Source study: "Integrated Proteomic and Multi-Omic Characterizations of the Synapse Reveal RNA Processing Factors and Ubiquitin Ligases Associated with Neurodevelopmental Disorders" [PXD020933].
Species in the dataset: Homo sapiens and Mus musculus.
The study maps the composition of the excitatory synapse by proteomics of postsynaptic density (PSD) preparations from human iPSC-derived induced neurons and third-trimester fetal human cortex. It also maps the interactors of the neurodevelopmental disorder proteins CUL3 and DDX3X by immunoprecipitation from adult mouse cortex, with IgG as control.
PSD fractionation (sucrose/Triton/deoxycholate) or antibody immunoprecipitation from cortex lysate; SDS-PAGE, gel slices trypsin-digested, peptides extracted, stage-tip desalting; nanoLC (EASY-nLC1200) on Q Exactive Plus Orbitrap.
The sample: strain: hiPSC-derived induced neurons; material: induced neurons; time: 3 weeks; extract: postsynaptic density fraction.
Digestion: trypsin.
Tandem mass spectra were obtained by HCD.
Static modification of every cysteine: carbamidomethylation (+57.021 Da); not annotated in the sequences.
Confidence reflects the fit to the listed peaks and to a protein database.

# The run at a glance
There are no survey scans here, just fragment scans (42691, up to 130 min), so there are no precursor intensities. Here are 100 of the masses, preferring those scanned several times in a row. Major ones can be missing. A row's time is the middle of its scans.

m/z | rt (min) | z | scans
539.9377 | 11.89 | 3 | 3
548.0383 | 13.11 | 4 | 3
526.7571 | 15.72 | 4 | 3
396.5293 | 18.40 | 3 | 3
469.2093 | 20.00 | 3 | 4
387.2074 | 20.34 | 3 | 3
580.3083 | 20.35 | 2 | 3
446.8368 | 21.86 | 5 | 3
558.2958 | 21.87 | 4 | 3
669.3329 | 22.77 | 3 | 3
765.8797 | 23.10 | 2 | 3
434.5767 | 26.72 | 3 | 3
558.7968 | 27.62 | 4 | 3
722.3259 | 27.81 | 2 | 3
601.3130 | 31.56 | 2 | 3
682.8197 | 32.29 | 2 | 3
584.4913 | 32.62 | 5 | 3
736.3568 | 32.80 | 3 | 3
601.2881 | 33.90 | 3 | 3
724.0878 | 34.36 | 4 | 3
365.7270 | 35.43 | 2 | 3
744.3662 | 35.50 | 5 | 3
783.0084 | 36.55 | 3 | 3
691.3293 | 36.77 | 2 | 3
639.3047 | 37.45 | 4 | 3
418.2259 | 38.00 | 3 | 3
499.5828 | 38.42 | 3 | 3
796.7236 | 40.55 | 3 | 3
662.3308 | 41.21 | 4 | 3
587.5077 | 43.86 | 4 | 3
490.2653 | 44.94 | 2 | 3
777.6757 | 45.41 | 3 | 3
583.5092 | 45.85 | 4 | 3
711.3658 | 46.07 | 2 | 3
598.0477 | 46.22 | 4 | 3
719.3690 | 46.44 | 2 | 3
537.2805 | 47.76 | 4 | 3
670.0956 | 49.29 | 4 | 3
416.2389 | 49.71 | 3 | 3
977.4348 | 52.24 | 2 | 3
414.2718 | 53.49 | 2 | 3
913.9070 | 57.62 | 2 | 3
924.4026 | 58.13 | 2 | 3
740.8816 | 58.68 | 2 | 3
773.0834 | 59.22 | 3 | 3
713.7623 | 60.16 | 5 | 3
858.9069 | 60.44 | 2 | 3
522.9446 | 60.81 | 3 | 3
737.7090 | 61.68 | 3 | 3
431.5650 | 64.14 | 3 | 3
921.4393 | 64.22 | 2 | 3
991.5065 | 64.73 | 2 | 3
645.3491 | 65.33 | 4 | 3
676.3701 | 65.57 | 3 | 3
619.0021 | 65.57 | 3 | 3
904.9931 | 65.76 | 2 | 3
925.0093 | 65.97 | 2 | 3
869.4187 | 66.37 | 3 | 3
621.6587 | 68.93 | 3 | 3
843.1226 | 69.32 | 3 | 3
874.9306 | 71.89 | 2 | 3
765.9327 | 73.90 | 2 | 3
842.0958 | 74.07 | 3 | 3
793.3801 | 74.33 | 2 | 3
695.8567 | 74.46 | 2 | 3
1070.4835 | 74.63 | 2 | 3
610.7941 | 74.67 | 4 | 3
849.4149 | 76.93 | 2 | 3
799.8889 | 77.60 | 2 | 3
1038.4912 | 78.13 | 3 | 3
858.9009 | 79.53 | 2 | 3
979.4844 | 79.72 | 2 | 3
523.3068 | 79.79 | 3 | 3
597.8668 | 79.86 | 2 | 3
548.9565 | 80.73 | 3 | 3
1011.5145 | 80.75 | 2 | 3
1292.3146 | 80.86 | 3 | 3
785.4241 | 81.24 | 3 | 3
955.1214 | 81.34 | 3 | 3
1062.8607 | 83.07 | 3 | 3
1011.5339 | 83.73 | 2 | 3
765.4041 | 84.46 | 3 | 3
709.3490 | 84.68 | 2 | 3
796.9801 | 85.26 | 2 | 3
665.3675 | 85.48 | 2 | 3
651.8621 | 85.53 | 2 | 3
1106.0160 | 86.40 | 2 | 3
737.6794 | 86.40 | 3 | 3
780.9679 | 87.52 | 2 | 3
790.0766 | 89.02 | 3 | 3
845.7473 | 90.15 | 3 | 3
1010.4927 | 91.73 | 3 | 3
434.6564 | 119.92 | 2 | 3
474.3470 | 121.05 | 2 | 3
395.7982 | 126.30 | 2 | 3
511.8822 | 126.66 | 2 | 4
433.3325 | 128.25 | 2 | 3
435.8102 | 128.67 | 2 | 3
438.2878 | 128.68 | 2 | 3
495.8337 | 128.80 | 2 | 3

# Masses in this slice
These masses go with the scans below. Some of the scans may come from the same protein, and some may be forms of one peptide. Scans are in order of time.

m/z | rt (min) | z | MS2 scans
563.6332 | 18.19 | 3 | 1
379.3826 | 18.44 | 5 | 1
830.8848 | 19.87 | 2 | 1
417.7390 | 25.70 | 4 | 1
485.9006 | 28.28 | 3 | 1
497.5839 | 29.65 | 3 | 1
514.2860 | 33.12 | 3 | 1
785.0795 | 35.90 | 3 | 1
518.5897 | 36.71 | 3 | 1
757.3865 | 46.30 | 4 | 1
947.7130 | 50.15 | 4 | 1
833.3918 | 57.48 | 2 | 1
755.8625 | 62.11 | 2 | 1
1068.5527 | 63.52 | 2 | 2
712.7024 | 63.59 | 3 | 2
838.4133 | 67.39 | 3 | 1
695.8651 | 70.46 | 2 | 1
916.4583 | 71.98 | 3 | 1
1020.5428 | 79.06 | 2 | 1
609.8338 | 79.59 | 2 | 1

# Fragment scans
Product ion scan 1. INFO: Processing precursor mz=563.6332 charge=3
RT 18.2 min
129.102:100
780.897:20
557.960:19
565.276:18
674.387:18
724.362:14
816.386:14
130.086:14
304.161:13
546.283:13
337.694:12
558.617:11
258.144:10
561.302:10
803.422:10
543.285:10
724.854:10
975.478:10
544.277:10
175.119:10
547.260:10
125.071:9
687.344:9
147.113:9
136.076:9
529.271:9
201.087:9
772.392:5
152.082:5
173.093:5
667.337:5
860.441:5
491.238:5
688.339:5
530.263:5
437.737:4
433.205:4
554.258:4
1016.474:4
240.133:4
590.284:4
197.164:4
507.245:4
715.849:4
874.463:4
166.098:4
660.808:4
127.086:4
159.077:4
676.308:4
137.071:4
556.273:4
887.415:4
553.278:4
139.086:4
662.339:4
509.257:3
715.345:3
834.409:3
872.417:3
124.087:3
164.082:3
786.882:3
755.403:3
Candidate: KSAALDTLQSQLEER
ID confidence: 0.90
Annotated peaks:
129.102:100 [n/a]
780.897:20 [y14^2]
557.960:19 [prec-NH3^3]
565.276:18 [n/a]
674.387:18 [n/a]
724.362:14 [n/a]
816.386:14 [n/a]
130.086:14 [n/a]
304.161:13 [y2]
546.283:13 [y4]
337.694:12 [n/a]
558.617:11 [n/a]
258.144:10 [n/a]
561.302:10 [n/a]
803.422:10 [n/a]
543.285:10 [y9-H2O^2]
724.854:10 [n/a]
975.478:10 [n/a]
544.277:10 [n/a]
175.119:10 [y1]
547.260:10 [n/a]
125.071:9 [n/a]
687.344:9 [n/a]
147.113:9 [n/a]
136.076:9 [n/a]
529.271:9 [n/a]
201.087:9 [n/a]
772.392:5 [y14-NH3^2]
152.082:5 [n/a]
173.093:5 [n/a]
667.337:5 [n/a]
860.441:5 [n/a]
491.238:5 [n/a]
688.339:5 [n/a]
530.263:5 [n/a]
437.737:4 [n/a]
433.205:4 [y3]
554.258:4 [n/a]
1016.474:4 [n/a]
240.133:4 [n/a]
590.284:4 [n/a]
197.164:4 [n/a]
507.245:4 [n/a]
715.849:4 [n/a]
874.463:4 [n/a]
166.098:4 [n/a]
660.808:4 [n/a]
127.086:4 [n/a]
159.077:4 [n/a]
676.308:4 [n/a]
137.071:4 [n/a]
556.273:4 [n/a]
887.415:4 [n/a]
553.278:4 [n/a]
139.086:4 [n/a]
662.339:4 [n/a]
509.257:3 [n/a]
715.345:3 [n/a]
834.409:3 [n/a]
872.417:3 [y7-NH3]
124.087:3 [n/a]
164.082:3 [n/a]
786.882:3 [n/a]
755.403:3 [n/a]

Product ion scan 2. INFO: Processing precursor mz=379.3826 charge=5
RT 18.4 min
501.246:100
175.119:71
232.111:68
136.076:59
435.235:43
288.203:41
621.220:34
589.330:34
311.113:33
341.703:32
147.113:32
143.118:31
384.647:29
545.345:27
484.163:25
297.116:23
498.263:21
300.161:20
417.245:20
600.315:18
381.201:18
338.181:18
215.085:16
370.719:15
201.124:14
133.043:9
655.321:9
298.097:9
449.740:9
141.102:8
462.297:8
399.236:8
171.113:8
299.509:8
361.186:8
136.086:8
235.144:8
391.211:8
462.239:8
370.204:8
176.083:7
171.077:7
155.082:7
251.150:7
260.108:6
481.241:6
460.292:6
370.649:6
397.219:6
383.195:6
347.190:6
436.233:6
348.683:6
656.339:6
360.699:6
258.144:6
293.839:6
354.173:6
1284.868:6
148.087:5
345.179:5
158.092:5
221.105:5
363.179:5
Candidate: HCADHFLNSEHKEIR
ID confidence: 0.99
Annotated peaks:
501.246:100 [n/a]
175.119:71 [y1]
232.111:68 [n/a]
136.076:59 [n/a]
435.235:43 [n/a]
288.203:41 [y2]
621.220:34 [b5]
589.330:34 [n/a]
311.113:33 [b5^2]
341.703:32 [y5^2]
147.113:32 [n/a]
143.118:31 [n/a]
384.647:29 [b6^2]
545.345:27 [y4]
484.163:25 [b4]
297.116:23 [n/a]
498.263:21 [n/a]
300.161:20 [y7^3]
417.245:20 [y3]
600.315:18 [n/a]
381.201:18 [n/a]
338.181:18 [y8^3]
215.085:16 [n/a]
370.719:15 [n/a]
201.124:14 [n/a]
133.043:9 [immonium C(cam)]
655.321:9 [n/a]
298.097:9 [b2]
449.740:9 [y7^2]
141.102:8 [n/a]
462.297:8 [n/a]
399.236:8 [y3-H2O]
171.113:8 [n/a]
299.509:8 [n/a]
361.186:8 [n/a]
136.086:8 [n/a]
235.144:8 [n/a]
391.211:8 [n/a]
462.239:8 [n/a]
370.204:8 [n/a]
176.083:7 [n/a]
171.077:7 [n/a]
155.082:7 [n/a]
251.150:7 [n/a]
260.108:6 [n/a]
481.241:6 [n/a]
460.292:6 [n/a]
370.649:6 [n/a]
397.219:6 [y6-H2O^2]
383.195:6 [n/a]
347.190:6 [n/a]
436.233:6 [n/a]
348.683:6 [n/a]
656.339:6 [n/a]
360.699:6 [n/a]
258.144:6 [n/a]
293.839:6 [n/a]
354.173:6 [n/a]
1284.868:6 [n/a]
148.087:5 [n/a]
345.179:5 [n/a]
158.092:5 [y1-NH3]
221.105:5 [n/a]
363.179:5 [n/a]

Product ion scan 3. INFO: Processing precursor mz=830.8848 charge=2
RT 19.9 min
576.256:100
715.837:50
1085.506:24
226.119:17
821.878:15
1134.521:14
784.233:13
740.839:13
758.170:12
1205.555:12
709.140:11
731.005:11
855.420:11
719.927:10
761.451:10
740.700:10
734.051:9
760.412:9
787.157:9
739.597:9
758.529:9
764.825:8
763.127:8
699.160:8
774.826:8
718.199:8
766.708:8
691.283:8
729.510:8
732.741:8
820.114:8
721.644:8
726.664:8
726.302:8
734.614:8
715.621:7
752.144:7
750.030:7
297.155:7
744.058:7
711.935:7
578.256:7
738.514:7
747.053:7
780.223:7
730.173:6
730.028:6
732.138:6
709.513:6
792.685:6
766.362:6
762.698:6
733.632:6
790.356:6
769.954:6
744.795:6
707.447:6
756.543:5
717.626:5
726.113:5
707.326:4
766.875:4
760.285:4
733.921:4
Candidate: ETPQASEKVDPGSCR
ID confidence: 0.99
Annotated peaks:
576.256:100 [y5]
715.837:50 [y13^2]
1085.506:24 [b10]
226.119:17 [n/a]
821.878:15 [prec-H2O^2]
1134.521:14 [y10]
784.233:13 [n/a]
740.839:13 [n/a]
758.170:12 [n/a]
1205.555:12 [y11]
709.140:11 [n/a]
731.005:11 [n/a]
855.420:11 [n/a]
719.927:10 [n/a]
761.451:10 [n/a]
740.700:10 [n/a]
734.051:9 [n/a]
760.412:9 [n/a]
787.157:9 [n/a]
739.597:9 [n/a]
758.529:9 [n/a]
764.825:8 [n/a]
763.127:8 [n/a]
699.160:8 [n/a]
774.826:8 [n/a]
718.199:8 [n/a]
766.708:8 [n/a]
691.283:8 [y6]
729.510:8 [n/a]
732.741:8 [n/a]
820.114:8 [n/a]
721.644:8 [n/a]
726.664:8 [n/a]
726.302:8 [n/a]
734.614:8 [n/a]
715.621:7 [n/a]
752.144:7 [n/a]
750.030:7 [n/a]
297.155:7 [int. PQA]
744.058:7 [n/a]
711.935:7 [n/a]
578.256:7 [n/a]
738.514:7 [n/a]
747.053:7 [n/a]
780.223:7 [n/a]
730.173:6 [n/a]
730.028:6 [n/a]
732.138:6 [n/a]
709.513:6 [n/a]
792.685:6 [n/a]
766.362:6 [y14^2]
762.698:6 [n/a]
733.632:6 [n/a]
790.356:6 [y7]
769.954:6 [n/a]
744.795:6 [n/a]
707.447:6 [n/a]
756.543:5 [n/a]
717.626:5 [n/a]
726.113:5 [n/a]
707.326:4 [y13-NH3^2]
766.875:4 [n/a]
760.285:4 [n/a]
733.921:4 [n/a]

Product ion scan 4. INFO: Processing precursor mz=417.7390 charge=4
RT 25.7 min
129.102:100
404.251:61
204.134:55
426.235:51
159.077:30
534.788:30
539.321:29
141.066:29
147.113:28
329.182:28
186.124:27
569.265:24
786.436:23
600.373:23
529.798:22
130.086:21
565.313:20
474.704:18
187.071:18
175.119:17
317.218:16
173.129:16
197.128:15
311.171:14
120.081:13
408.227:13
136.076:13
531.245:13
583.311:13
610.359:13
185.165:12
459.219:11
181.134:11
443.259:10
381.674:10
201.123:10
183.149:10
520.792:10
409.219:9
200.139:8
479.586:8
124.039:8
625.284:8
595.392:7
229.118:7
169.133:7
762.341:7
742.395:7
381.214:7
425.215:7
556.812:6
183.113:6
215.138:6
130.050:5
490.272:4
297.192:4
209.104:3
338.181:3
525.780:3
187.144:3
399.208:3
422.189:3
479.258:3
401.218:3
Candidate: KAEPLASGKGEPVSLGK
ID confidence: 0.99
Annotated peaks:
129.102:100 [y1-H2O]
404.251:61 [y4]
204.134:55 [y2]
426.235:51 [b4]
159.077:30 [int. AS]
534.788:30 [b11^2]
539.321:29 [b5]
141.066:29 [int. AS-H2O]
147.113:28 [y1]
329.182:28 [b3]
186.124:27 [y2-H2O]
569.265:24 [n/a]
786.436:23 [y8]
600.373:23 [y6]
529.798:22 [y11^2]
130.086:21 [y1-NH3]
565.313:20 [y12^2]
474.704:18 [n/a]
187.071:18 [int. GE]
175.119:17 [n/a]
317.218:16 [y3]
173.129:16 [int. SL-CO]
197.128:15 [int. PV]
311.171:14 [b3-H2O]
120.081:13 [n/a]
408.227:13 [b4-H2O]
136.076:13 [n/a]
531.245:13 [n/a]
583.311:13 [b12^2]
610.359:13 [b6]
185.165:12 [n/a]
459.219:11 [n/a]
181.134:11 [n/a]
443.259:10 [n/a]
381.674:10 [n/a]
201.123:10 [int. SL]
183.149:10 [n/a]
520.792:10 [y11-H2O^2]
409.219:9 [n/a]
200.139:8 [b2]
479.586:8 [n/a]
124.039:8 [n/a]
625.284:8 [n/a]
595.392:7 [n/a]
229.118:7 [n/a]
169.133:7 [int. PV-CO]
762.341:7 [n/a]
742.395:7 [n/a]
381.214:7 [n/a]
425.215:7 [n/a]
556.812:6 [n/a]
183.113:6 [b2-NH3]
215.138:6 [n/a]
130.050:5 [n/a]
490.272:4 [y15^3]
297.192:4 [n/a]
209.104:3 [n/a]
338.181:3 [n/a]
525.780:3 [b11-H2O^2]
187.144:3 [n/a]
399.208:3 [n/a]
422.189:3 [n/a]
479.258:3 [n/a]
401.218:3 [n/a]

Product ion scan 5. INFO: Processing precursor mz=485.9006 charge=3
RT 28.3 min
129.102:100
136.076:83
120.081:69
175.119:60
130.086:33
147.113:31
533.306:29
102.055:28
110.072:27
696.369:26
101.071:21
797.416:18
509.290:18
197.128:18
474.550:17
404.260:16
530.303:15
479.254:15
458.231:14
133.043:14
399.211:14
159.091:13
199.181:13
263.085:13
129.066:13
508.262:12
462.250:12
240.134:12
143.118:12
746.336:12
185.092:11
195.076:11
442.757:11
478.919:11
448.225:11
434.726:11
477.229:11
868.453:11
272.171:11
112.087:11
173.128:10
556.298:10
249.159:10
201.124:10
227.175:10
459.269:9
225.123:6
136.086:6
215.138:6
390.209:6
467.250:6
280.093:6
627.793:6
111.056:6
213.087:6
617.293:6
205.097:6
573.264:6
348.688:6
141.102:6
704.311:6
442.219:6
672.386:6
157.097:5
Candidate: NPDGGFATYETKR
ID confidence: 0.99
Annotated peaks:
129.102:100 [n/a]
136.076:83 [immonium Y]
120.081:69 [immonium F]
175.119:60 [y1]
130.086:33 [n/a]
147.113:31 [n/a]
533.306:29 [y4]
102.055:28 [immonium E]
110.072:27 [n/a]
696.369:26 [y5]
101.071:21 [n/a]
797.416:18 [y6]
509.290:18 [n/a]
197.128:18 [n/a]
474.550:17 [n/a]
404.260:16 [y3]
530.303:15 [n/a]
479.254:15 [n/a]
458.231:14 [n/a]
133.043:14 [n/a]
399.211:14 [y6^2]
159.091:13 [n/a]
199.181:13 [n/a]
263.085:13 [n/a]
129.066:13 [n/a]
508.262:12 [y8^2]
462.250:12 [n/a]
240.134:12 [n/a]
143.118:12 [n/a]
746.336:12 [n/a]
185.092:11 [n/a]
195.076:11 [b2-NH3]
442.757:11 [n/a]
478.919:11 [n/a]
448.225:11 [n/a]
434.726:11 [y7^2]
477.229:11 [n/a]
868.453:11 [y7]
272.171:11 [n/a]
112.087:11 [immonium R-NH3]
173.128:10 [n/a]
556.298:10 [n/a]
249.159:10 [n/a]
201.124:10 [n/a]
227.175:10 [n/a]
459.269:9 [n/a]
225.123:6 [n/a]
136.086:6 [n/a]
215.138:6 [n/a]
390.209:6 [y6-H2O^2]
467.250:6 [n/a]
280.093:6 [n/a]
627.793:6 [n/a]
111.056:6 [n/a]
213.087:6 [n/a]
617.293:6 [n/a]
205.097:6 [n/a]
573.264:6 [n/a]
348.688:6 [y5^2]
141.102:6 [n/a]
704.311:6 [n/a]
442.219:6 [n/a]
672.386:6 [n/a]
157.097:5 [n/a]

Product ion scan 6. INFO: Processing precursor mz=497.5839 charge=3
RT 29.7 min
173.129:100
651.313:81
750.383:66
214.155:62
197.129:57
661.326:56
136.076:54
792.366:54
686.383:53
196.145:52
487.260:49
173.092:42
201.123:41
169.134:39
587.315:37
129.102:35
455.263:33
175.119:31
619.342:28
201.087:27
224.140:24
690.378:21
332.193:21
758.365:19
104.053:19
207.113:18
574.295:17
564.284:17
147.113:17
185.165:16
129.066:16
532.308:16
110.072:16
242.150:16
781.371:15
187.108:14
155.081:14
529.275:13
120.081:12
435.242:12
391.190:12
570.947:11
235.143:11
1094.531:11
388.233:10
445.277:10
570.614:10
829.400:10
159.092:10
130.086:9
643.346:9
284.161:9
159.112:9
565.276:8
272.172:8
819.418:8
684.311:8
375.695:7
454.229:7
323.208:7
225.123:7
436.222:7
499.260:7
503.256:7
Candidate: AEPVSSTEASSLGQK
ID confidence: 0.90
Annotated peaks:
173.129:100 [n/a]
651.313:81 [n/a]
750.383:66 [n/a]
214.155:62 [n/a]
197.129:57 [n/a]
661.326:56 [n/a]
136.076:54 [n/a]
792.366:54 [n/a]
686.383:53 [n/a]
196.145:52 [n/a]
487.260:49 [n/a]
173.092:42 [a2]
201.123:41 [n/a]
169.134:39 [n/a]
587.315:37 [n/a]
129.102:35 [y1-H2O]
455.263:33 [n/a]
175.119:31 [n/a]
619.342:28 [y6]
201.087:27 [b2]
224.140:24 [n/a]
690.378:21 [y7]
332.193:21 [y3]
758.365:19 [n/a]
104.053:19 [n/a]
207.113:18 [n/a]
574.295:17 [n/a]
564.284:17 [n/a]
147.113:17 [y1]
185.165:16 [n/a]
129.066:16 [n/a]
532.308:16 [y5]
110.072:16 [n/a]
242.150:16 [n/a]
781.371:15 [n/a]
187.108:14 [n/a]
155.081:14 [n/a]
529.275:13 [n/a]
120.081:12 [n/a]
435.242:12 [n/a]
391.190:12 [n/a]
570.947:11 [n/a]
235.143:11 [n/a]
1094.531:11 [y11]
388.233:10 [n/a]
445.277:10 [y4]
570.614:10 [n/a]
829.400:10 [n/a]
159.092:10 [n/a]
130.086:9 [y1-NH3]
643.346:9 [n/a]
284.161:9 [n/a]
159.112:9 [n/a]
565.276:8 [n/a]
272.172:8 [n/a]
819.418:8 [y8]
684.311:8 [n/a]
375.695:7 [n/a]
454.229:7 [n/a]
323.208:7 [n/a]
225.123:7 [n/a]
436.222:7 [n/a]
499.260:7 [n/a]
503.256:7 [n/a]
Likely also present: SLMSADNVR, charge 2, m/z 496.74; its peaks: 175.119 -> y1, 201.123 -> b2, 388.233 -> y3, 503.256 -> y4, 574.295 -> y5, 661.326 -> y6, 792.366 -> y7

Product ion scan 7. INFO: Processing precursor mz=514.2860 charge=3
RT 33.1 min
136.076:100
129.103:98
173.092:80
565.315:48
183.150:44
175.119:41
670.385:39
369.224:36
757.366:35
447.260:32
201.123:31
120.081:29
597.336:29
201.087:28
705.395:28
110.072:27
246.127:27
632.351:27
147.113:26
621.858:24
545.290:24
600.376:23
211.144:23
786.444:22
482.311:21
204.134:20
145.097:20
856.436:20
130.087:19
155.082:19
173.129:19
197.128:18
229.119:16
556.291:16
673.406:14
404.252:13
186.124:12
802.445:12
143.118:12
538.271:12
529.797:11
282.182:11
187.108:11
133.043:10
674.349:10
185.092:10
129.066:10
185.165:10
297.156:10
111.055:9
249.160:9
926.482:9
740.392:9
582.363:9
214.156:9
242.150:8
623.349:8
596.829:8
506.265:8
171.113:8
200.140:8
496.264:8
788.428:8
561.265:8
Candidate: AEPLASGKGEPVSLGK picked at isotope +1
ID confidence: 0.99
Annotated peaks:
136.076:100 [n/a]
129.103:98 [y1-H2O]
173.092:80 [a2]
565.315:48 [y12^2]
183.150:44 [n/a]
175.119:41 [n/a]
670.385:39 [y14^2]
369.224:36 [n/a]
757.366:35 [n/a]
447.260:32 [y14^3]
201.123:31 [n/a]
120.081:29 [n/a]
597.336:29 [n/a]
201.087:28 [b2]
705.395:28 [n/a]
110.072:27 [n/a]
246.127:27 [n/a]
632.351:27 [n/a]
147.113:26 [y1]
621.858:24 [y13^2]
545.290:24 [n/a]
600.376:23 [y6]
211.144:23 [n/a]
786.444:22 [y8]
482.311:21 [n/a]
204.134:20 [y2]
145.097:20 [n/a]
856.436:20 [n/a]
130.087:19 [y1-NH3]
155.082:19 [n/a]
173.129:19 [n/a]
197.128:18 [n/a]
229.119:16 [n/a]
556.291:16 [n/a]
673.406:14 [n/a]
404.252:13 [y4]
186.124:12 [y2-H2O]
802.445:12 [n/a]
143.118:12 [n/a]
538.271:12 [n/a]
529.797:11 [y11^2]
282.182:11 [int. PLA]
187.108:11 [y2-NH3]
133.043:10 [n/a]
674.349:10 [n/a]
185.092:10 [n/a]
129.066:10 [n/a]
185.165:10 [n/a]
297.156:10 [n/a]
111.055:9 [n/a]
249.160:9 [n/a]
926.482:9 [n/a]
740.392:9 [n/a]
582.363:9 [y6-H2O]
214.156:9 [n/a]
242.150:8 [n/a]
623.349:8 [n/a]
596.829:8 [n/a]
506.265:8 [n/a]
171.113:8 [n/a]
200.140:8 [n/a]
496.264:8 [n/a]
788.428:8 [n/a]
561.265:8 [n/a]

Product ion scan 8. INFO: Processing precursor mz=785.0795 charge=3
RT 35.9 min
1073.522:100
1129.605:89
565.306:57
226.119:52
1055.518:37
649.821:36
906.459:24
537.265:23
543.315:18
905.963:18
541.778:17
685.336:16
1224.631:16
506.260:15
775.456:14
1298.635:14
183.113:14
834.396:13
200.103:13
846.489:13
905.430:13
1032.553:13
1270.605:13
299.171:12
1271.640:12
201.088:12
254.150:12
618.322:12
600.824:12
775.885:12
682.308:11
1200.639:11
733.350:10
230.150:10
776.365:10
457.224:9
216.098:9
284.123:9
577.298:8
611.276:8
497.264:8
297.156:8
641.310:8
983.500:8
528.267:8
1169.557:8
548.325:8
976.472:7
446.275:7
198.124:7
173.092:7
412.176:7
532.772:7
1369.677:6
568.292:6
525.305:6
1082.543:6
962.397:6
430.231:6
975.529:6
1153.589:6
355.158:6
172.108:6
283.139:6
Candidate: AETKLPGQEGAAAPGEAGAVCLKK
ID confidence: 0.99
Annotated peaks:
1073.522:100 [n/a]
1129.605:89 [y11]
565.306:57 [y11^2]
226.119:52 [int. APG]
1055.518:37 [n/a]
649.821:36 [n/a]
906.459:24 [y19^2 isotope]
537.265:23 [n/a]
543.315:18 [b5]
905.963:18 [y19^2]
541.778:17 [b11^2]
685.336:16 [n/a]
1224.631:16 [b13]
506.260:15 [b10^2]
775.456:14 [y7]
1298.635:14 [n/a]
183.113:14 [n/a]
834.396:13 [n/a]
200.103:13 [int. GAA]
846.489:13 [y8]
905.430:13 [n/a]
1032.553:13 [y10]
1270.605:13 [n/a]
299.171:12 [int. AGAV]
1271.640:12 [n/a]
201.088:12 [b2]
254.150:12 [n/a]
618.322:12 [n/a]
600.824:12 [y12^2]
775.885:12 [n/a]
682.308:11 [n/a]
1200.639:11 [y12]
733.350:10 [n/a]
230.150:10 [n/a]
776.365:10 [n/a]
457.224:9 [n/a]
216.098:9 [n/a]
284.123:9 [b3-H2O]
577.298:8 [b12^2]
611.276:8 [n/a]
497.264:8 [n/a]
297.156:8 [int. AAPG]
641.310:8 [n/a]
983.500:8 [n/a]
528.267:8 [n/a]
1169.557:8 [n/a]
548.325:8 [y4]
976.472:7 [n/a]
446.275:7 [n/a]
198.124:7 [n/a]
173.092:7 [a2]
412.176:7 [n/a]
532.772:7 [b11-H2O^2]
1369.677:6 [n/a]
568.292:6 [b12-H2O^2]
525.305:6 [b5-H2O]
1082.543:6 [b11]
962.397:6 [n/a]
430.231:6 [b4]
975.529:6 [y9]
1153.589:6 [b12]
355.158:6 [n/a]
172.108:6 [n/a]
283.139:6 [int. PGQ]

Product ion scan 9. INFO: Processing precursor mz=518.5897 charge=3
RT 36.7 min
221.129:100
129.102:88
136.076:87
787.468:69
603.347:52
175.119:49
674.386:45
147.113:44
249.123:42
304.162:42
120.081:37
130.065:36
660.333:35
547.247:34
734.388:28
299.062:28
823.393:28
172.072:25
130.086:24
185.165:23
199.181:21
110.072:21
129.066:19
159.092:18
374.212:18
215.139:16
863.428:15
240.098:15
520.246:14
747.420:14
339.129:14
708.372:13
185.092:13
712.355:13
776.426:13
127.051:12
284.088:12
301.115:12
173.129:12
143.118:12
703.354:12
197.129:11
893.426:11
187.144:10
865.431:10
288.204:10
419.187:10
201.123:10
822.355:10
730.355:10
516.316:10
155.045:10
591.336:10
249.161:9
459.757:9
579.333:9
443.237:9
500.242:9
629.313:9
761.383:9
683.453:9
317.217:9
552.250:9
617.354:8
Candidate: GRQTWTYLQDER picked at isotope +1
ID confidence: 0.99
Annotated peaks:
221.129:100 [n/a]
129.102:88 [n/a]
136.076:87 [immonium Y]
787.468:69 [n/a]
603.347:52 [n/a]
175.119:49 [y1]
674.386:45 [n/a]
147.113:44 [n/a]
249.123:42 [n/a]
304.162:42 [y2]
120.081:37 [n/a]
130.065:36 [n/a]
660.333:35 [y5]
547.247:34 [y4]
734.388:28 [n/a]
299.062:28 [n/a]
823.393:28 [y6]
172.072:25 [n/a]
130.086:24 [n/a]
185.165:23 [n/a]
199.181:21 [n/a]
110.072:21 [n/a]
129.066:19 [n/a]
159.092:18 [immonium W]
374.212:18 [n/a]
215.139:16 [n/a]
863.428:15 [n/a]
240.098:15 [n/a]
520.246:14 [n/a]
747.420:14 [n/a]
339.129:14 [n/a]
708.372:13 [n/a]
185.092:13 [n/a]
712.355:13 [b6-H2O]
776.426:13 [n/a]
127.051:12 [n/a]
284.088:12 [n/a]
301.115:12 [n/a]
173.129:12 [n/a]
143.118:12 [n/a]
703.354:12 [n/a]
197.129:11 [n/a]
893.426:11 [b7]
187.144:10 [n/a]
865.431:10 [a7]
288.204:10 [n/a]
419.187:10 [y3]
201.123:10 [n/a]
822.355:10 [n/a]
730.355:10 [b6]
516.316:10 [n/a]
155.045:10 [n/a]
591.336:10 [n/a]
249.161:9 [n/a]
459.757:9 [n/a]
579.333:9 [n/a]
443.237:9 [b4]
500.242:9 [n/a]
629.313:9 [b5]
761.383:9 [n/a]
683.453:9 [n/a]
317.217:9 [n/a]
552.250:9 [n/a]
617.354:8 [n/a]

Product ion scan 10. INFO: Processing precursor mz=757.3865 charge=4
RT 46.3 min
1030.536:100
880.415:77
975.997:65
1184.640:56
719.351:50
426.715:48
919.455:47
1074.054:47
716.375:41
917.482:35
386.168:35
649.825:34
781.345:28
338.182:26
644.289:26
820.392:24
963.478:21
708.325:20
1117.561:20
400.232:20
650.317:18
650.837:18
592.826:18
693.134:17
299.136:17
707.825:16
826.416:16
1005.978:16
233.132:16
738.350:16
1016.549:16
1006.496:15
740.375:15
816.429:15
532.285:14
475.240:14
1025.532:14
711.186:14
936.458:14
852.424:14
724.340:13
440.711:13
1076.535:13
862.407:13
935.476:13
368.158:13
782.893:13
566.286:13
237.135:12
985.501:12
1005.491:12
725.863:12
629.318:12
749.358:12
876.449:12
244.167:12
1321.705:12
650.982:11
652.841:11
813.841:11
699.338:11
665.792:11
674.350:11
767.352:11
Candidate: VHKEDDGVPVICQVEHPAVTGNLQTQR
ID confidence: 0.99
Annotated peaks:
1030.536:100 [n/a]
880.415:77 [b8]
975.997:65 [y17^2]
1184.640:56 [y11]
719.351:50 [n/a]
426.715:48 [n/a]
919.455:47 [y16^2]
1074.054:47 [y19^2]
716.375:41 [y19^3]
917.482:35 [y8]
386.168:35 [n/a]
649.825:34 [n/a]
781.345:28 [b7]
338.182:26 [n/a]
644.289:26 [n/a]
820.392:24 [n/a]
963.478:21 [n/a]
708.325:20 [n/a]
1117.561:20 [n/a]
400.232:20 [n/a]
650.317:18 [n/a]
650.837:18 [n/a]
592.826:18 [y11^2]
693.134:17 [n/a]
299.136:17 [n/a]
707.825:16 [n/a]
826.416:16 [n/a]
1005.978:16 [b18^2]
233.132:16 [n/a]
738.350:16 [n/a]
1016.549:16 [y9]
1006.496:15 [n/a]
740.375:15 [n/a]
816.429:15 [y7]
532.285:14 [y4]
475.240:14 [n/a]
1025.532:14 [y18^2]
711.186:14 [n/a]
936.458:14 [n/a]
852.424:14 [a8]
724.340:13 [n/a]
440.711:13 [b8^2]
1076.535:13 [b10]
862.407:13 [b8-H2O]
935.476:13 [n/a]
368.158:13 [n/a]
782.893:13 [n/a]
566.286:13 [n/a]
237.135:12 [b2]
985.501:12 [n/a]
1005.491:12 [n/a]
725.863:12 [n/a]
629.318:12 [n/a]
749.358:12 [n/a]
876.449:12 [n/a]
244.167:12 [n/a]
1321.705:12 [y12]
650.982:11 [n/a]
652.841:11 [y12-NH3^2]
813.841:11 [n/a]
699.338:11 [n/a]
665.792:11 [n/a]
674.350:11 [n/a]
767.352:11 [n/a]

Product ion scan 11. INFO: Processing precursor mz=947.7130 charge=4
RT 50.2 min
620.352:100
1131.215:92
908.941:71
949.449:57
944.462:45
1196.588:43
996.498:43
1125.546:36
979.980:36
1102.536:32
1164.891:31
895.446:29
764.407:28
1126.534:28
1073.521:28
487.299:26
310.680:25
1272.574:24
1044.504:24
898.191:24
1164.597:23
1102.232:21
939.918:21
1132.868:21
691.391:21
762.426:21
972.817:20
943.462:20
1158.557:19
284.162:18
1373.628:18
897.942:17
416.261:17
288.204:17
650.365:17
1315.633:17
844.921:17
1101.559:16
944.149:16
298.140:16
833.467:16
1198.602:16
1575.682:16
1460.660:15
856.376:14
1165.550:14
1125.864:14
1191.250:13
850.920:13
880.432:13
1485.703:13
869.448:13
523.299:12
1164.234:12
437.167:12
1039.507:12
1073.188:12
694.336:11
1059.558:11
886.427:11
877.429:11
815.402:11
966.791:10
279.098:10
Candidate: AEPVSSTEASSLGQKDLEAAGAERSPCPEAAAPPPGPR
ID confidence: 0.99
Annotated peaks:
620.352:100 [y6]
1131.215:92 [y34^3]
908.941:71 [y18^2]
949.449:57 [n/a]
944.462:45 [y19^2]
1196.588:43 [y36^3]
996.498:43 [y30^3]
1125.546:36 [n/a]
979.980:36 [y20^2]
1102.536:32 [n/a]
1164.891:31 [n/a]
895.446:29 [n/a]
764.407:28 [n/a]
1126.534:28 [n/a]
1073.521:28 [y32^3 isotope]
487.299:26 [n/a]
310.680:25 [y6^2]
1272.574:24 [n/a]
1044.504:24 [y21^2]
898.191:24 [n/a]
1164.597:23 [n/a]
1102.232:21 [n/a]
939.918:21 [n/a]
1132.868:21 [n/a]
691.391:21 [y7]
762.426:21 [y8]
972.817:20 [y29^3]
943.462:20 [prec-NH3^4]
1158.557:19 [y23^2]
284.162:18 [int. PVS]
1373.628:18 [n/a]
897.942:17 [n/a]
416.261:17 [n/a]
288.204:17 [n/a]
650.365:17 [n/a]
1315.633:17 [n/a]
844.921:17 [y16^2]
1101.559:16 [n/a]
944.149:16 [n/a]
298.140:16 [b3]
833.467:16 [y9]
1198.602:16 [n/a]
1575.682:16 [n/a]
1460.660:15 [n/a]
856.376:14 [n/a]
1165.550:14 [n/a]
1125.864:14 [n/a]
1191.250:13 [n/a]
850.920:13 [b17^2]
880.432:13 [y17^2]
1485.703:13 [n/a]
869.448:13 [n/a]
523.299:12 [y5]
1164.234:12 [y35^3]
437.167:12 [n/a]
1039.507:12 [y31^3]
1073.188:12 [y32^3]
694.336:11 [n/a]
1059.558:11 [y11]
886.427:11 [n/a]
877.429:11 [n/a]
815.402:11 [y24^3]
966.791:10 [n/a]
279.098:10 [n/a]

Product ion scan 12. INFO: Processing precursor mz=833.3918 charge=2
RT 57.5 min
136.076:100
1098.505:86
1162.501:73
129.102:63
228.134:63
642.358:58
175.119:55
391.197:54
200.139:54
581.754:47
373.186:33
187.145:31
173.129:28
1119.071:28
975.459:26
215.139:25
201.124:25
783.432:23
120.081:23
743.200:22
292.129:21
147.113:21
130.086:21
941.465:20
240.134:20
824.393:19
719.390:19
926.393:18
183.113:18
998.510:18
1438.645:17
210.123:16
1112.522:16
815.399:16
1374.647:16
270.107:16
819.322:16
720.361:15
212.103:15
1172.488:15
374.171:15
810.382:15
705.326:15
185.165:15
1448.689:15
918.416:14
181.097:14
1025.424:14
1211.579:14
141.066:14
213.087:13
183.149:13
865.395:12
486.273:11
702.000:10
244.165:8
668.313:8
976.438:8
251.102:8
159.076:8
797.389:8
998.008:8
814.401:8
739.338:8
Candidate: QVYLPM[+15.9949]SYCYAVR
ID confidence: 0.99
Annotated peaks:
136.076:100 [immonium Y]
1098.505:86 [y9-CH4SO]
1162.501:73 [y9]
129.102:63 [n/a]
228.134:63 [b2]
642.358:58 [n/a]
175.119:55 [y1]
391.197:54 [b3]
200.139:54 [a2]
581.754:47 [y9^2]
373.186:33 [b3-H2O]
187.145:31 [n/a]
173.129:28 [n/a]
1119.071:28 [n/a]
975.459:26 [n/a]
215.139:25 [n/a]
201.124:25 [n/a]
783.432:23 [n/a]
120.081:23 [n/a]
743.200:22 [n/a]
292.129:21 [n/a]
147.113:21 [n/a]
130.086:21 [n/a]
941.465:20 [n/a]
240.134:20 [n/a]
824.393:19 [prec-H2O^2]
719.390:19 [n/a]
926.393:18 [n/a]
183.113:18 [n/a]
998.510:18 [n/a]
1438.645:17 [y11]
210.123:16 [b2-H2O]
1112.522:16 [n/a]
815.399:16 [n/a]
1374.647:16 [y11-CH4SO]
270.107:16 [n/a]
819.322:16 [n/a]
720.361:15 [n/a]
212.103:15 [n/a]
1172.488:15 [n/a]
374.171:15 [b3-NH3]
810.382:15 [n/a]
705.326:15 [n/a]
185.165:15 [n/a]
1448.689:15 [n/a]
918.416:14 [y7]
181.097:14 [n/a]
1025.424:14 [n/a]
1211.579:14 [y10-CH4SO]
141.066:14 [n/a]
213.087:13 [n/a]
183.149:13 [n/a]
865.395:12 [n/a]
486.273:11 [b4-H2O]
702.000:10 [n/a]
244.165:8 [n/a]
668.313:8 [y5]
976.438:8 [n/a]
251.102:8 [n/a]
159.076:8 [n/a]
797.389:8 [n/a]
998.008:8 [n/a]
814.401:8 [n/a]
739.338:8 [n/a]

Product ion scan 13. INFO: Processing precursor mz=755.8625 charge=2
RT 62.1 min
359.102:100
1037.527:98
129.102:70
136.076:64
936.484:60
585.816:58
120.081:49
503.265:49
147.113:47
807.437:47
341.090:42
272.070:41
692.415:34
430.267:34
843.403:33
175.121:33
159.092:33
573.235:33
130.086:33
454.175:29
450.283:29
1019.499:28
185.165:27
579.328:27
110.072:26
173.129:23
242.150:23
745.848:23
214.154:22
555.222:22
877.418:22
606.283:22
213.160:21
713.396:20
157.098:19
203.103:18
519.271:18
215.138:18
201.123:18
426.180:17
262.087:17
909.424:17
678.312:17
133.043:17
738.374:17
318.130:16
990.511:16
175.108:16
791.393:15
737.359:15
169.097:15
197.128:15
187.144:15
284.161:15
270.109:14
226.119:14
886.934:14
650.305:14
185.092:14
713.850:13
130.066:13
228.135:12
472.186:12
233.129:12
Candidate: VGGCFLNLM[+15.9949]PQMK
ID confidence: 0.99
Annotated peaks:
359.102:100 [n/a]
1037.527:98 [n/a]
129.102:70 [a2]
136.076:64 [n/a]
936.484:60 [n/a]
585.816:58 [n/a]
120.081:49 [immonium F]
503.265:49 [y4]
147.113:47 [y1]
807.437:47 [n/a]
341.090:42 [n/a]
272.070:41 [n/a]
692.415:34 [n/a]
430.267:34 [n/a]
843.403:33 [n/a]
175.121:33 [n/a]
159.092:33 [n/a]
573.235:33 [n/a]
130.086:33 [y1-NH3]
454.175:29 [n/a]
450.283:29 [n/a]
1019.499:28 [n/a]
185.165:27 [n/a]
579.328:27 [n/a]
110.072:26 [n/a]
173.129:23 [n/a]
242.150:23 [n/a]
745.848:23 [n/a]
214.154:22 [n/a]
555.222:22 [n/a]
877.418:22 [y7]
606.283:22 [n/a]
213.160:21 [n/a]
713.396:20 [n/a]
157.098:19 [b2]
203.103:18 [n/a]
519.271:18 [n/a]
215.138:18 [n/a]
201.123:18 [n/a]
426.180:17 [n/a]
262.087:17 [n/a]
909.424:17 [n/a]
678.312:17 [n/a]
133.043:17 [immonium C(cam)]
738.374:17 [n/a]
318.130:16 [n/a]
990.511:16 [y8]
175.108:16 [n/a]
791.393:15 [n/a]
737.359:15 [n/a]
169.097:15 [n/a]
197.128:15 [n/a]
187.144:15 [n/a]
284.161:15 [n/a]
270.109:14 [n/a]
226.119:14 [n/a]
886.934:14 [n/a]
650.305:14 [y5]
185.092:14 [n/a]
713.850:13 [n/a]
130.066:13 [n/a]
228.135:12 [n/a]
472.186:12 [n/a]
233.129:12 [n/a]

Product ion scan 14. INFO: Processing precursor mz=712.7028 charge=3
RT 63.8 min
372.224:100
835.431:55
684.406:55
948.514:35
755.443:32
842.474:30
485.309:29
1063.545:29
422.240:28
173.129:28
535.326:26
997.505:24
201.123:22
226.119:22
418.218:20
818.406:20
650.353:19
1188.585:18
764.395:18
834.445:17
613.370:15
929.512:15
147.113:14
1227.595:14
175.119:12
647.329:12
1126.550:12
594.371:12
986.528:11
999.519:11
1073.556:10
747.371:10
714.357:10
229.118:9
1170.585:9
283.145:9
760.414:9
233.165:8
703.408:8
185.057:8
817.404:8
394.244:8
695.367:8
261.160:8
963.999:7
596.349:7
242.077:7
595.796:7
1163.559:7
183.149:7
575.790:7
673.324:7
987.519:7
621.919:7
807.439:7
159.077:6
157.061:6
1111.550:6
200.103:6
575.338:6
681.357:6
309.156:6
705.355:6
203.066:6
Candidate: PGPGLLDNAIDSGSSAAQLPQK
ID confidence: 0.99
Annotated peaks:
372.224:100 [y3]
835.431:55 [b9]
684.406:55 [y6]
948.514:35 [b10]
755.443:32 [y7]
842.474:30 [y8]
485.309:29 [y4]
1063.545:29 [b11]
422.240:28 [b5]
173.129:28 [n/a]
535.326:26 [b6]
997.505:24 [n/a]
201.123:22 [int. LD-CO]
226.119:22 [int. PQ]
418.218:20 [n/a]
818.406:20 [b9-NH3]
650.353:19 [b7]
1188.585:18 [y12]
764.395:18 [b8]
834.445:17 [n/a]
613.370:15 [y5]
929.512:15 [y9]
147.113:14 [y1]
1227.595:14 [n/a]
175.119:12 [n/a]
647.329:12 [n/a]
1126.550:12 [n/a]
594.371:12 [n/a]
986.528:11 [y10]
999.519:11 [n/a]
1073.556:10 [y11]
747.371:10 [b8-NH3]
714.357:10 [n/a]
229.118:9 [int. LD]
1170.585:9 [y12-H2O]
283.145:9 [n/a]
760.414:9 [n/a]
233.165:8 [n/a]
703.408:8 [n/a]
185.057:8 [int. DS-H2O]
817.404:8 [n/a]
394.244:8 [a5]
695.367:8 [n/a]
261.160:8 [n/a]
963.999:7 [n/a]
596.349:7 [y5-NH3]
242.077:7 [n/a]
595.796:7 [n/a]
1163.559:7 [n/a]
183.149:7 [n/a]
575.790:7 [n/a]
673.324:7 [n/a]
987.519:7 [n/a]
621.919:7 [n/a]
807.439:7 [a9]
159.077:6 [int. SA]
157.061:6 [n/a]
1111.550:6 [n/a]
200.103:6 [int. AQ]
575.338:6 [n/a]
681.357:6 [n/a]
309.156:6 [b4]
705.355:6 [n/a]
203.066:6 [int. DS]

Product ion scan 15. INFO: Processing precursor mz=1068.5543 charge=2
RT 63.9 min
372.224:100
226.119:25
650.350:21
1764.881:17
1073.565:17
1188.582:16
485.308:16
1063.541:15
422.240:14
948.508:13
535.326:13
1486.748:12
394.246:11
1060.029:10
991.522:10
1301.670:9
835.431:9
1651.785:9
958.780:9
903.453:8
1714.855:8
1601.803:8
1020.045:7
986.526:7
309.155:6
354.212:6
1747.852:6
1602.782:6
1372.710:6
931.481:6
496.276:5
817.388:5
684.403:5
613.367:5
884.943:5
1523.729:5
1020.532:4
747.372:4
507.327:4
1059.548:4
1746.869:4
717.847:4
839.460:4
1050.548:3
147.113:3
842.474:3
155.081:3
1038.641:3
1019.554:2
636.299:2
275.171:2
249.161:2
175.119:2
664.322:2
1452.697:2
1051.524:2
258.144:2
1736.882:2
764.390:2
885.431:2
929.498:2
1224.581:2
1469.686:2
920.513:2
The same neutral mass as scan 14, in a different charge state and at about the same time. The peaks in common include that scan's y4, y5, y6, y8, y9, y10, y11 and y12.
Candidate: PGPGLLDNAIDSGSSAAQLPQK
ID confidence: 0.99
Annotated peaks:
372.224:100 [y3]
226.119:25 [int. PQ]
650.350:21 [b7]
1764.881:17 [b19]
1073.565:17 [y11]
1188.582:16 [y12]
485.308:16 [y4]
1063.541:15 [b11]
422.240:14 [b5]
948.508:13 [b10]
535.326:13 [b6]
1486.748:12 [y15]
394.246:11 [a5]
1060.029:10 [prec-NH3^2]
991.522:10 [y20^2]
1301.670:9 [y13]
835.431:9 [b9]
1651.785:9 [b18]
958.780:9 [n/a]
903.453:8 [n/a]
1714.855:8 [y17]
1601.803:8 [n/a]
1020.045:7 [n/a]
986.526:7 [y10]
309.155:6 [b4]
354.212:6 [y3-H2O]
1747.852:6 [b19-NH3]
1602.782:6 [n/a]
1372.710:6 [y14]
931.481:6 [b10-NH3]
496.276:5 [int. PGLLD]
817.388:5 [n/a]
684.403:5 [y6]
613.367:5 [y5]
884.943:5 [n/a]
1523.729:5 [b17]
1020.532:4 [n/a]
747.372:4 [b8-NH3]
507.327:4 [a6]
1059.548:4 [prec-H2O^2]
1746.869:4 [b19-H2O]
717.847:4 [n/a]
839.460:4 [n/a]
1050.548:3 [n/a]
147.113:3 [y1]
842.474:3 [y8]
155.081:3 [b2]
1038.641:3 [n/a]
1019.554:2 [n/a]
636.299:2 [n/a]
275.171:2 [y2]
249.161:2 [n/a]
175.119:2 [n/a]
664.322:2 [n/a]
1452.697:2 [b16]
1051.524:2 [n/a]
258.144:2 [y2-NH3]
1736.882:2 [a19]
764.390:2 [b8]
885.431:2 [n/a]
929.498:2 [y9]
1224.581:2 [n/a]
1469.686:2 [n/a]
920.513:2 [a10]

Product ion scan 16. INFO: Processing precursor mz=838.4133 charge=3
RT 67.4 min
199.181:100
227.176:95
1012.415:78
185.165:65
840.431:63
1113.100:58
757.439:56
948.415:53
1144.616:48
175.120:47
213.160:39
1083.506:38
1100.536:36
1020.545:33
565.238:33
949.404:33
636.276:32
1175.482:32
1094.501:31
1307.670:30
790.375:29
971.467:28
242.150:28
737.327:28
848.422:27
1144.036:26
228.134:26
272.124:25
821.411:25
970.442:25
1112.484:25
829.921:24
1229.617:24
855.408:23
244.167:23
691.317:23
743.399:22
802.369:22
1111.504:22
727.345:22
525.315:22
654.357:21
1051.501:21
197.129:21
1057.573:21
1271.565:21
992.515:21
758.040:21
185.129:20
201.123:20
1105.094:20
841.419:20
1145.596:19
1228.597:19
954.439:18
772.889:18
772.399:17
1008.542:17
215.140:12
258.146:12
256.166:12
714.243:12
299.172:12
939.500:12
Candidate: ILVSCNNQQDLQEW[+31.9898]VEHLQK
ID confidence: 0.25
Alternative assignments: another sequence or form - 0.75
Annotated peaks:
199.181:100 [a2]
227.176:95 [b2]
1012.415:78 [n/a]
185.165:65 [n/a]
840.431:63 [n/a]
1113.100:58 [n/a]
757.439:56 [n/a]
948.415:53 [n/a]
1144.616:48 [n/a]
175.120:47 [n/a]
213.160:39 [n/a]
1083.506:38 [y8-NH3]
1100.536:36 [y8]
1020.545:33 [n/a]
565.238:33 [n/a]
949.404:33 [n/a]
636.276:32 [n/a]
1175.482:32 [n/a]
1094.501:31 [n/a]
1307.670:30 [n/a]
790.375:29 [n/a]
971.467:28 [n/a]
242.150:28 [n/a]
737.327:28 [n/a]
848.422:27 [n/a]
1144.036:26 [n/a]
228.134:26 [n/a]
272.124:25 [n/a]
821.411:25 [n/a]
970.442:25 [n/a]
1112.484:25 [n/a]
829.921:24 [n/a]
1229.617:24 [n/a]
855.408:23 [n/a]
244.167:23 [n/a]
691.317:23 [n/a]
743.399:22 [n/a]
802.369:22 [n/a]
1111.504:22 [b18-NH3^2]
727.345:22 [n/a]
525.315:22 [y4]
654.357:21 [y5]
1051.501:21 [n/a]
197.129:21 [n/a]
1057.573:21 [n/a]
1271.565:21 [n/a]
992.515:21 [n/a]
758.040:21 [n/a]
185.129:20 [n/a]
201.123:20 [n/a]
1105.094:20 [n/a]
841.419:20 [n/a]
1145.596:19 [n/a]
1228.597:19 [y9]
954.439:18 [n/a]
772.889:18 [n/a]
772.399:17 [n/a]
1008.542:17 [n/a]
215.140:12 [n/a]
258.146:12 [y2-NH3]
256.166:12 [n/a]
714.243:12 [n/a]
299.172:12 [n/a]
939.500:12 [n/a]

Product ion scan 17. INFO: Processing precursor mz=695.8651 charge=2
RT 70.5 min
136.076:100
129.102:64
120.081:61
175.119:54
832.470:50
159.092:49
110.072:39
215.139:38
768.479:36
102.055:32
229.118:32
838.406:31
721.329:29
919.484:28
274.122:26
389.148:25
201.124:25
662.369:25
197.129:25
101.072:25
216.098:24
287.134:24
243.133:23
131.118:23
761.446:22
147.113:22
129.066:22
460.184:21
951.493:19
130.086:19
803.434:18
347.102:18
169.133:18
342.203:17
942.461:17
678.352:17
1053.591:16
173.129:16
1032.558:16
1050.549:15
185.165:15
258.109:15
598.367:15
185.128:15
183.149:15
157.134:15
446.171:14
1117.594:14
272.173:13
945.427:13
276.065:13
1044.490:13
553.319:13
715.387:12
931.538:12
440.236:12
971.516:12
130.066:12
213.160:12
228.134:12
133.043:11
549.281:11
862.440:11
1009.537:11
Candidate: LCDAVAVLLNM[+15.9949]R
ID confidence: 0.99
Annotated peaks:
136.076:100 [n/a]
129.102:64 [n/a]
120.081:61 [n/a]
175.119:54 [y1]
832.470:50 [y7]
159.092:49 [n/a]
110.072:39 [n/a]
215.139:38 [n/a]
768.479:36 [n/a]
102.055:32 [n/a]
229.118:32 [n/a]
838.406:31 [n/a]
721.329:29 [n/a]
919.484:28 [n/a]
274.122:26 [b2]
389.148:25 [b3]
201.124:25 [n/a]
662.369:25 [y5]
197.129:25 [n/a]
101.072:25 [n/a]
216.098:24 [n/a]
287.134:24 [n/a]
243.133:23 [n/a]
131.118:23 [n/a]
761.446:22 [n/a]
147.113:22 [n/a]
129.066:22 [n/a]
460.184:21 [b4]
951.493:19 [n/a]
130.086:19 [n/a]
803.434:18 [n/a]
347.102:18 [n/a]
169.133:18 [n/a]
342.203:17 [n/a]
942.461:17 [n/a]
678.352:17 [n/a]
1053.591:16 [n/a]
173.129:16 [n/a]
1032.558:16 [n/a]
1050.549:15 [n/a]
185.165:15 [n/a]
258.109:15 [n/a]
598.367:15 [y5-CH4SO]
185.128:15 [n/a]
183.149:15 [n/a]
157.134:15 [n/a]
446.171:14 [n/a]
1117.594:14 [y10]
272.173:13 [n/a]
945.427:13 [n/a]
276.065:13 [n/a]
1044.490:13 [n/a]
553.319:13 [n/a]
715.387:12 [n/a]
931.538:12 [y8]
440.236:12 [n/a]
971.516:12 [n/a]
130.066:12 [n/a]
213.160:12 [n/a]
228.134:12 [n/a]
133.043:11 [immonium C(cam)]
549.281:11 [y4]
862.440:11 [n/a]
1009.537:11 [n/a]

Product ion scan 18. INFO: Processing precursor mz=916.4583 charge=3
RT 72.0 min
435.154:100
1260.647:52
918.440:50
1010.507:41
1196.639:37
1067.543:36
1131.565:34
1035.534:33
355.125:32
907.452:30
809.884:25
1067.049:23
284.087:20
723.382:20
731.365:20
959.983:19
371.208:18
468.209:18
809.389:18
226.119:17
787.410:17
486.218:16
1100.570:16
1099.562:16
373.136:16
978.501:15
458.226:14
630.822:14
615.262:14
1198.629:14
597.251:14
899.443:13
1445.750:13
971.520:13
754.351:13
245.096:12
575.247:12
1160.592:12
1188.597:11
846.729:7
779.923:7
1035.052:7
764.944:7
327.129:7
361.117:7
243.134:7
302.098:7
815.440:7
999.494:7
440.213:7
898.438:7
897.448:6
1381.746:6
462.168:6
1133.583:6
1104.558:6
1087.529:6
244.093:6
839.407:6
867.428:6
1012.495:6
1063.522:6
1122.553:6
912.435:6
Candidate: EGDALELTCEAIGKPQPVM[+15.9949]VTW[+31.9898]VR
ID confidence: 0.80
Alternative assignments: another sequence or form - 0.20
Annotated peaks:
435.154:100 [n/a]
1260.647:52 [y10]
918.440:50 [n/a]
1010.507:41 [y17^2]
1196.639:37 [y10-CH4SO]
1067.543:36 [y18^2 isotope]
1131.565:34 [y19^2]
1035.534:33 [y8]
355.125:32 [b4-H2O]
907.452:30 [n/a]
809.884:25 [n/a]
1067.049:23 [y18^2]
284.087:20 [b3-H2O]
723.382:20 [y12^2]
731.365:20 [n/a]
959.983:19 [y16^2]
371.208:18 [n/a]
468.209:18 [b5-H2O]
809.389:18 [n/a]
226.119:17 [n/a]
787.410:17 [n/a]
486.218:16 [b5]
1100.570:16 [n/a]
1099.562:16 [y19-CH4SO^2]
373.136:16 [b4]
978.501:15 [y17-CH4SO^2]
458.226:14 [a5]
630.822:14 [y10^2]
615.262:14 [b6]
1198.629:14 [n/a]
597.251:14 [b6-H2O]
899.443:13 [n/a]
1445.750:13 [y12]
971.520:13 [n/a]
754.351:13 [n/a]
245.096:12 [n/a]
575.247:12 [n/a]
1160.592:12 [n/a]
1188.597:11 [n/a]
846.729:7 [n/a]
779.923:7 [y13^2]
1035.052:7 [y18-CH4SO^2]
764.944:7 [n/a]
327.129:7 [n/a]
361.117:7 [int. CEA]
243.134:7 [n/a]
302.098:7 [b3]
815.440:7 [y14^2]
999.494:7 [n/a]
440.213:7 [n/a]
898.438:7 [n/a]
897.448:6 [n/a]
1381.746:6 [n/a]
462.168:6 [int. TCEA]
1133.583:6 [n/a]
1104.558:6 [n/a]
1087.529:6 [n/a]
244.093:6 [int. GDA]
839.407:6 [y6]
867.428:6 [n/a]
1012.495:6 [n/a]
1063.522:6 [n/a]
1122.553:6 [y19-H2O^2]
912.435:6 [n/a]

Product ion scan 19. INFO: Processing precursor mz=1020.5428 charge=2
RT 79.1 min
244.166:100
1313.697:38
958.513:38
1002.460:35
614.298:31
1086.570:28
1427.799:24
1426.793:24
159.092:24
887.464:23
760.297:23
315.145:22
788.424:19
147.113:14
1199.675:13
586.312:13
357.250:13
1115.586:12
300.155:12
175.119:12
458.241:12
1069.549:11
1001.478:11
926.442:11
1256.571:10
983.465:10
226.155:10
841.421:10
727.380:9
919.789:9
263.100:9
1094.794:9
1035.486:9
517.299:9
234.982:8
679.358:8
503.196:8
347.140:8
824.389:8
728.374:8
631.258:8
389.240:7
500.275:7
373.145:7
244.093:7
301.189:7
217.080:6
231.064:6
Candidate: LGEWQLNLQGINESTIPK
ID confidence: 0.99
Annotated peaks:
244.166:100 [y2]
1313.697:38 [y12]
958.513:38 [y9]
1002.460:35 [n/a]
614.298:31 [b5]
1086.570:28 [y10]
1427.799:24 [y13 isotope]
1426.793:24 [y13]
159.092:24 [immonium W]
887.464:23 [n/a]
760.297:23 [n/a]
315.145:22 [int. WQ]
788.424:19 [y7]
147.113:14 [y1]
1199.675:13 [y11]
586.312:13 [n/a]
357.250:13 [y3]
1115.586:12 [n/a]
300.155:12 [b3]
175.119:12 [n/a]
458.241:12 [n/a]
1069.549:11 [y10-NH3]
1001.478:11 [n/a]
926.442:11 [n/a]
1256.571:10 [n/a]
983.465:10 [n/a]
226.155:10 [y2-H2O]
841.421:10 [b7]
727.380:9 [b6]
919.789:9 [n/a]
263.100:9 [n/a]
1094.794:9 [n/a]
1035.486:9 [n/a]
517.299:9 [n/a]
234.982:8 [n/a]
679.358:8 [n/a]
503.196:8 [n/a]
347.140:8 [n/a]
824.389:8 [b7-NH3]
728.374:8 [n/a]
631.258:8 [n/a]
389.240:7 [n/a]
500.275:7 [n/a]
373.145:7 [n/a]
244.093:7 [int. NE]
301.189:7 [n/a]
217.080:6 [int. ES]
231.064:6 [n/a]

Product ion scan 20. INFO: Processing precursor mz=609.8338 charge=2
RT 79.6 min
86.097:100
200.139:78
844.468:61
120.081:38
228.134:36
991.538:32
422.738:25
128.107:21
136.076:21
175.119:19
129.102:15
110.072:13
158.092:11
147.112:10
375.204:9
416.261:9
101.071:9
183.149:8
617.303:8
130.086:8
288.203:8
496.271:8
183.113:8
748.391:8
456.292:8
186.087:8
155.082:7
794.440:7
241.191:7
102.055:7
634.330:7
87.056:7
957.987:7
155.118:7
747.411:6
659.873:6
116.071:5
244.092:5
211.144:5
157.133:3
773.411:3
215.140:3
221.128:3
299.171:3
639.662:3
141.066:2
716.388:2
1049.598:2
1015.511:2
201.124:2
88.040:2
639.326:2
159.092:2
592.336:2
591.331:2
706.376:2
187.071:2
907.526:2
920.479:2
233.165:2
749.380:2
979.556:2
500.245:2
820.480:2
Candidate: NIFPIW[+31.9898]ALGR
ID confidence: 0.90
Annotated peaks:
86.097:100 [immonium L/I]
200.139:78 [a2]
844.468:61 [y7]
120.081:38 [immonium F]
228.134:36 [b2]
991.538:32 [y8]
422.738:25 [y7^2]
128.107:21 [n/a]
136.076:21 [n/a]
175.119:19 [y1]
129.102:15 [n/a]
110.072:13 [n/a]
158.092:11 [y1-NH3]
147.112:10 [n/a]
375.204:9 [b3]
416.261:9 [y4]
101.071:9 [n/a]
183.149:8 [int. PI-CO]
617.303:8 [y5-NH3]
130.086:8 [n/a]
288.203:8 [n/a]
496.271:8 [y8^2]
183.113:8 [n/a]
748.391:8 [n/a]
456.292:8 [n/a]
186.087:8 [n/a]
155.082:7 [n/a]
794.440:7 [n/a]
241.191:7 [n/a]
102.055:7 [n/a]
634.330:7 [y5]
87.056:7 [a1]
957.987:7 [n/a]
155.118:7 [n/a]
747.411:6 [y6]
659.873:6 [n/a]
116.071:5 [n/a]
244.092:5 [n/a]
211.144:5 [int. PI]
157.133:3 [n/a]
773.411:3 [n/a]
215.140:3 [n/a]
221.128:3 [n/a]
299.171:3 [n/a]
639.662:3 [n/a]
141.066:2 [n/a]
716.388:2 [n/a]
1049.598:2 [n/a]
1015.511:2 [n/a]
201.124:2 [n/a]
88.040:2 [n/a]
639.326:2 [n/a]
159.092:2 [immonium W]
592.336:2 [n/a]
591.331:2 [n/a]
706.376:2 [n/a]
187.071:2 [n/a]
907.526:2 [n/a]
920.479:2 [n/a]
233.165:2 [n/a]
749.380:2 [n/a]
979.556:2 [n/a]
500.245:2 [n/a]
820.480:2 [n/a]

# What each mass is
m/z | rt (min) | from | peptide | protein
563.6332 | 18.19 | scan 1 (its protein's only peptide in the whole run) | KSAALDTLQSQLEER | Atg16l2 (rests on one peptide)
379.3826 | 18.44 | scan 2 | HCADHFLNSEHKEIR | MTOR
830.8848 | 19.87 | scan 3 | ETPQASEKVDPGSCR | GPRIN1
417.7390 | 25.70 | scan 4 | KAEPLASGKGEPVSLGK | GPRIN1
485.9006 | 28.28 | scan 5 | NPDGGFATYETKR | LSS
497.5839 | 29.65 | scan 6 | AEPVSSTEASSLGQK | GPRIN1
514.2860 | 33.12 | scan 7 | AEPLASGKGEPVSLGK picked at isotope +1 | GPRIN1
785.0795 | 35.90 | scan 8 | AETKLPGQEGAAAPGEAGAVCLKK | GPRIN1
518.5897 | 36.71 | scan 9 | GRQTWTYLQDER picked at isotope +1 | LSS
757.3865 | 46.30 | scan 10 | VHKEDDGVPVICQVEHPAVTGNLQTQR | CADM1
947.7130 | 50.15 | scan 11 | AEPVSSTEASSLGQKDLEAAGAERSPCPEAAAPPPGPR | GPRIN1
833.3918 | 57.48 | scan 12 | QVYLPM[+15.9949]SYCYAVR | LSS
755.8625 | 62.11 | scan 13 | VGGCFLNLM[+15.9949]PQMK | ARHGEF7
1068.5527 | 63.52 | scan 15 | PGPGLLDNAIDSGSSAAQLPQK | SDC3
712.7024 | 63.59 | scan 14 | PGPGLLDNAIDSGSSAAQLPQK | SDC3
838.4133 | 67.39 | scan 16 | ILVSCNNQQDLQEW[+31.9898]VEHLQK (only a guess) | ARHGEF7, if the peptide is right
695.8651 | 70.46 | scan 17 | LCDAVAVLLNM[+15.9949]R | LSS
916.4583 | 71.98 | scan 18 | EGDALELTCEAIGKPQPVM[+15.9949]VTW[+31.9898]VR (uncertain) | CADM1, if the peptide is right
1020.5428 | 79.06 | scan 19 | LGEWQLNLQGINESTIPK | MTOR
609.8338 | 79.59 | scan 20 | NIFPIW[+31.9898]ALGR | LSS

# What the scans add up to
- Scans 2 and 19: 2 peptides of Serine/threonine-protein kinase mTOR (MTOR, P42345). These scans cover residues 605-619 and 1754-1771 of its 2549 residues.
- Scans 3, 4, 6, 7, 8 and 11: 6 peptides of G protein-regulated inducer of neurite outgrowth 1 (GPRIN1, Q7Z2K8). These scans cover residues 638-693 and 752-789 of its 1008 residues.
- Scans 5, 9, 12, 17 and 20: 5 peptides of Lanosterol synthase (LSS, P48449). These scans cover residues 32-43, 235-247, 483-507 and 709-718 of its 732 residues.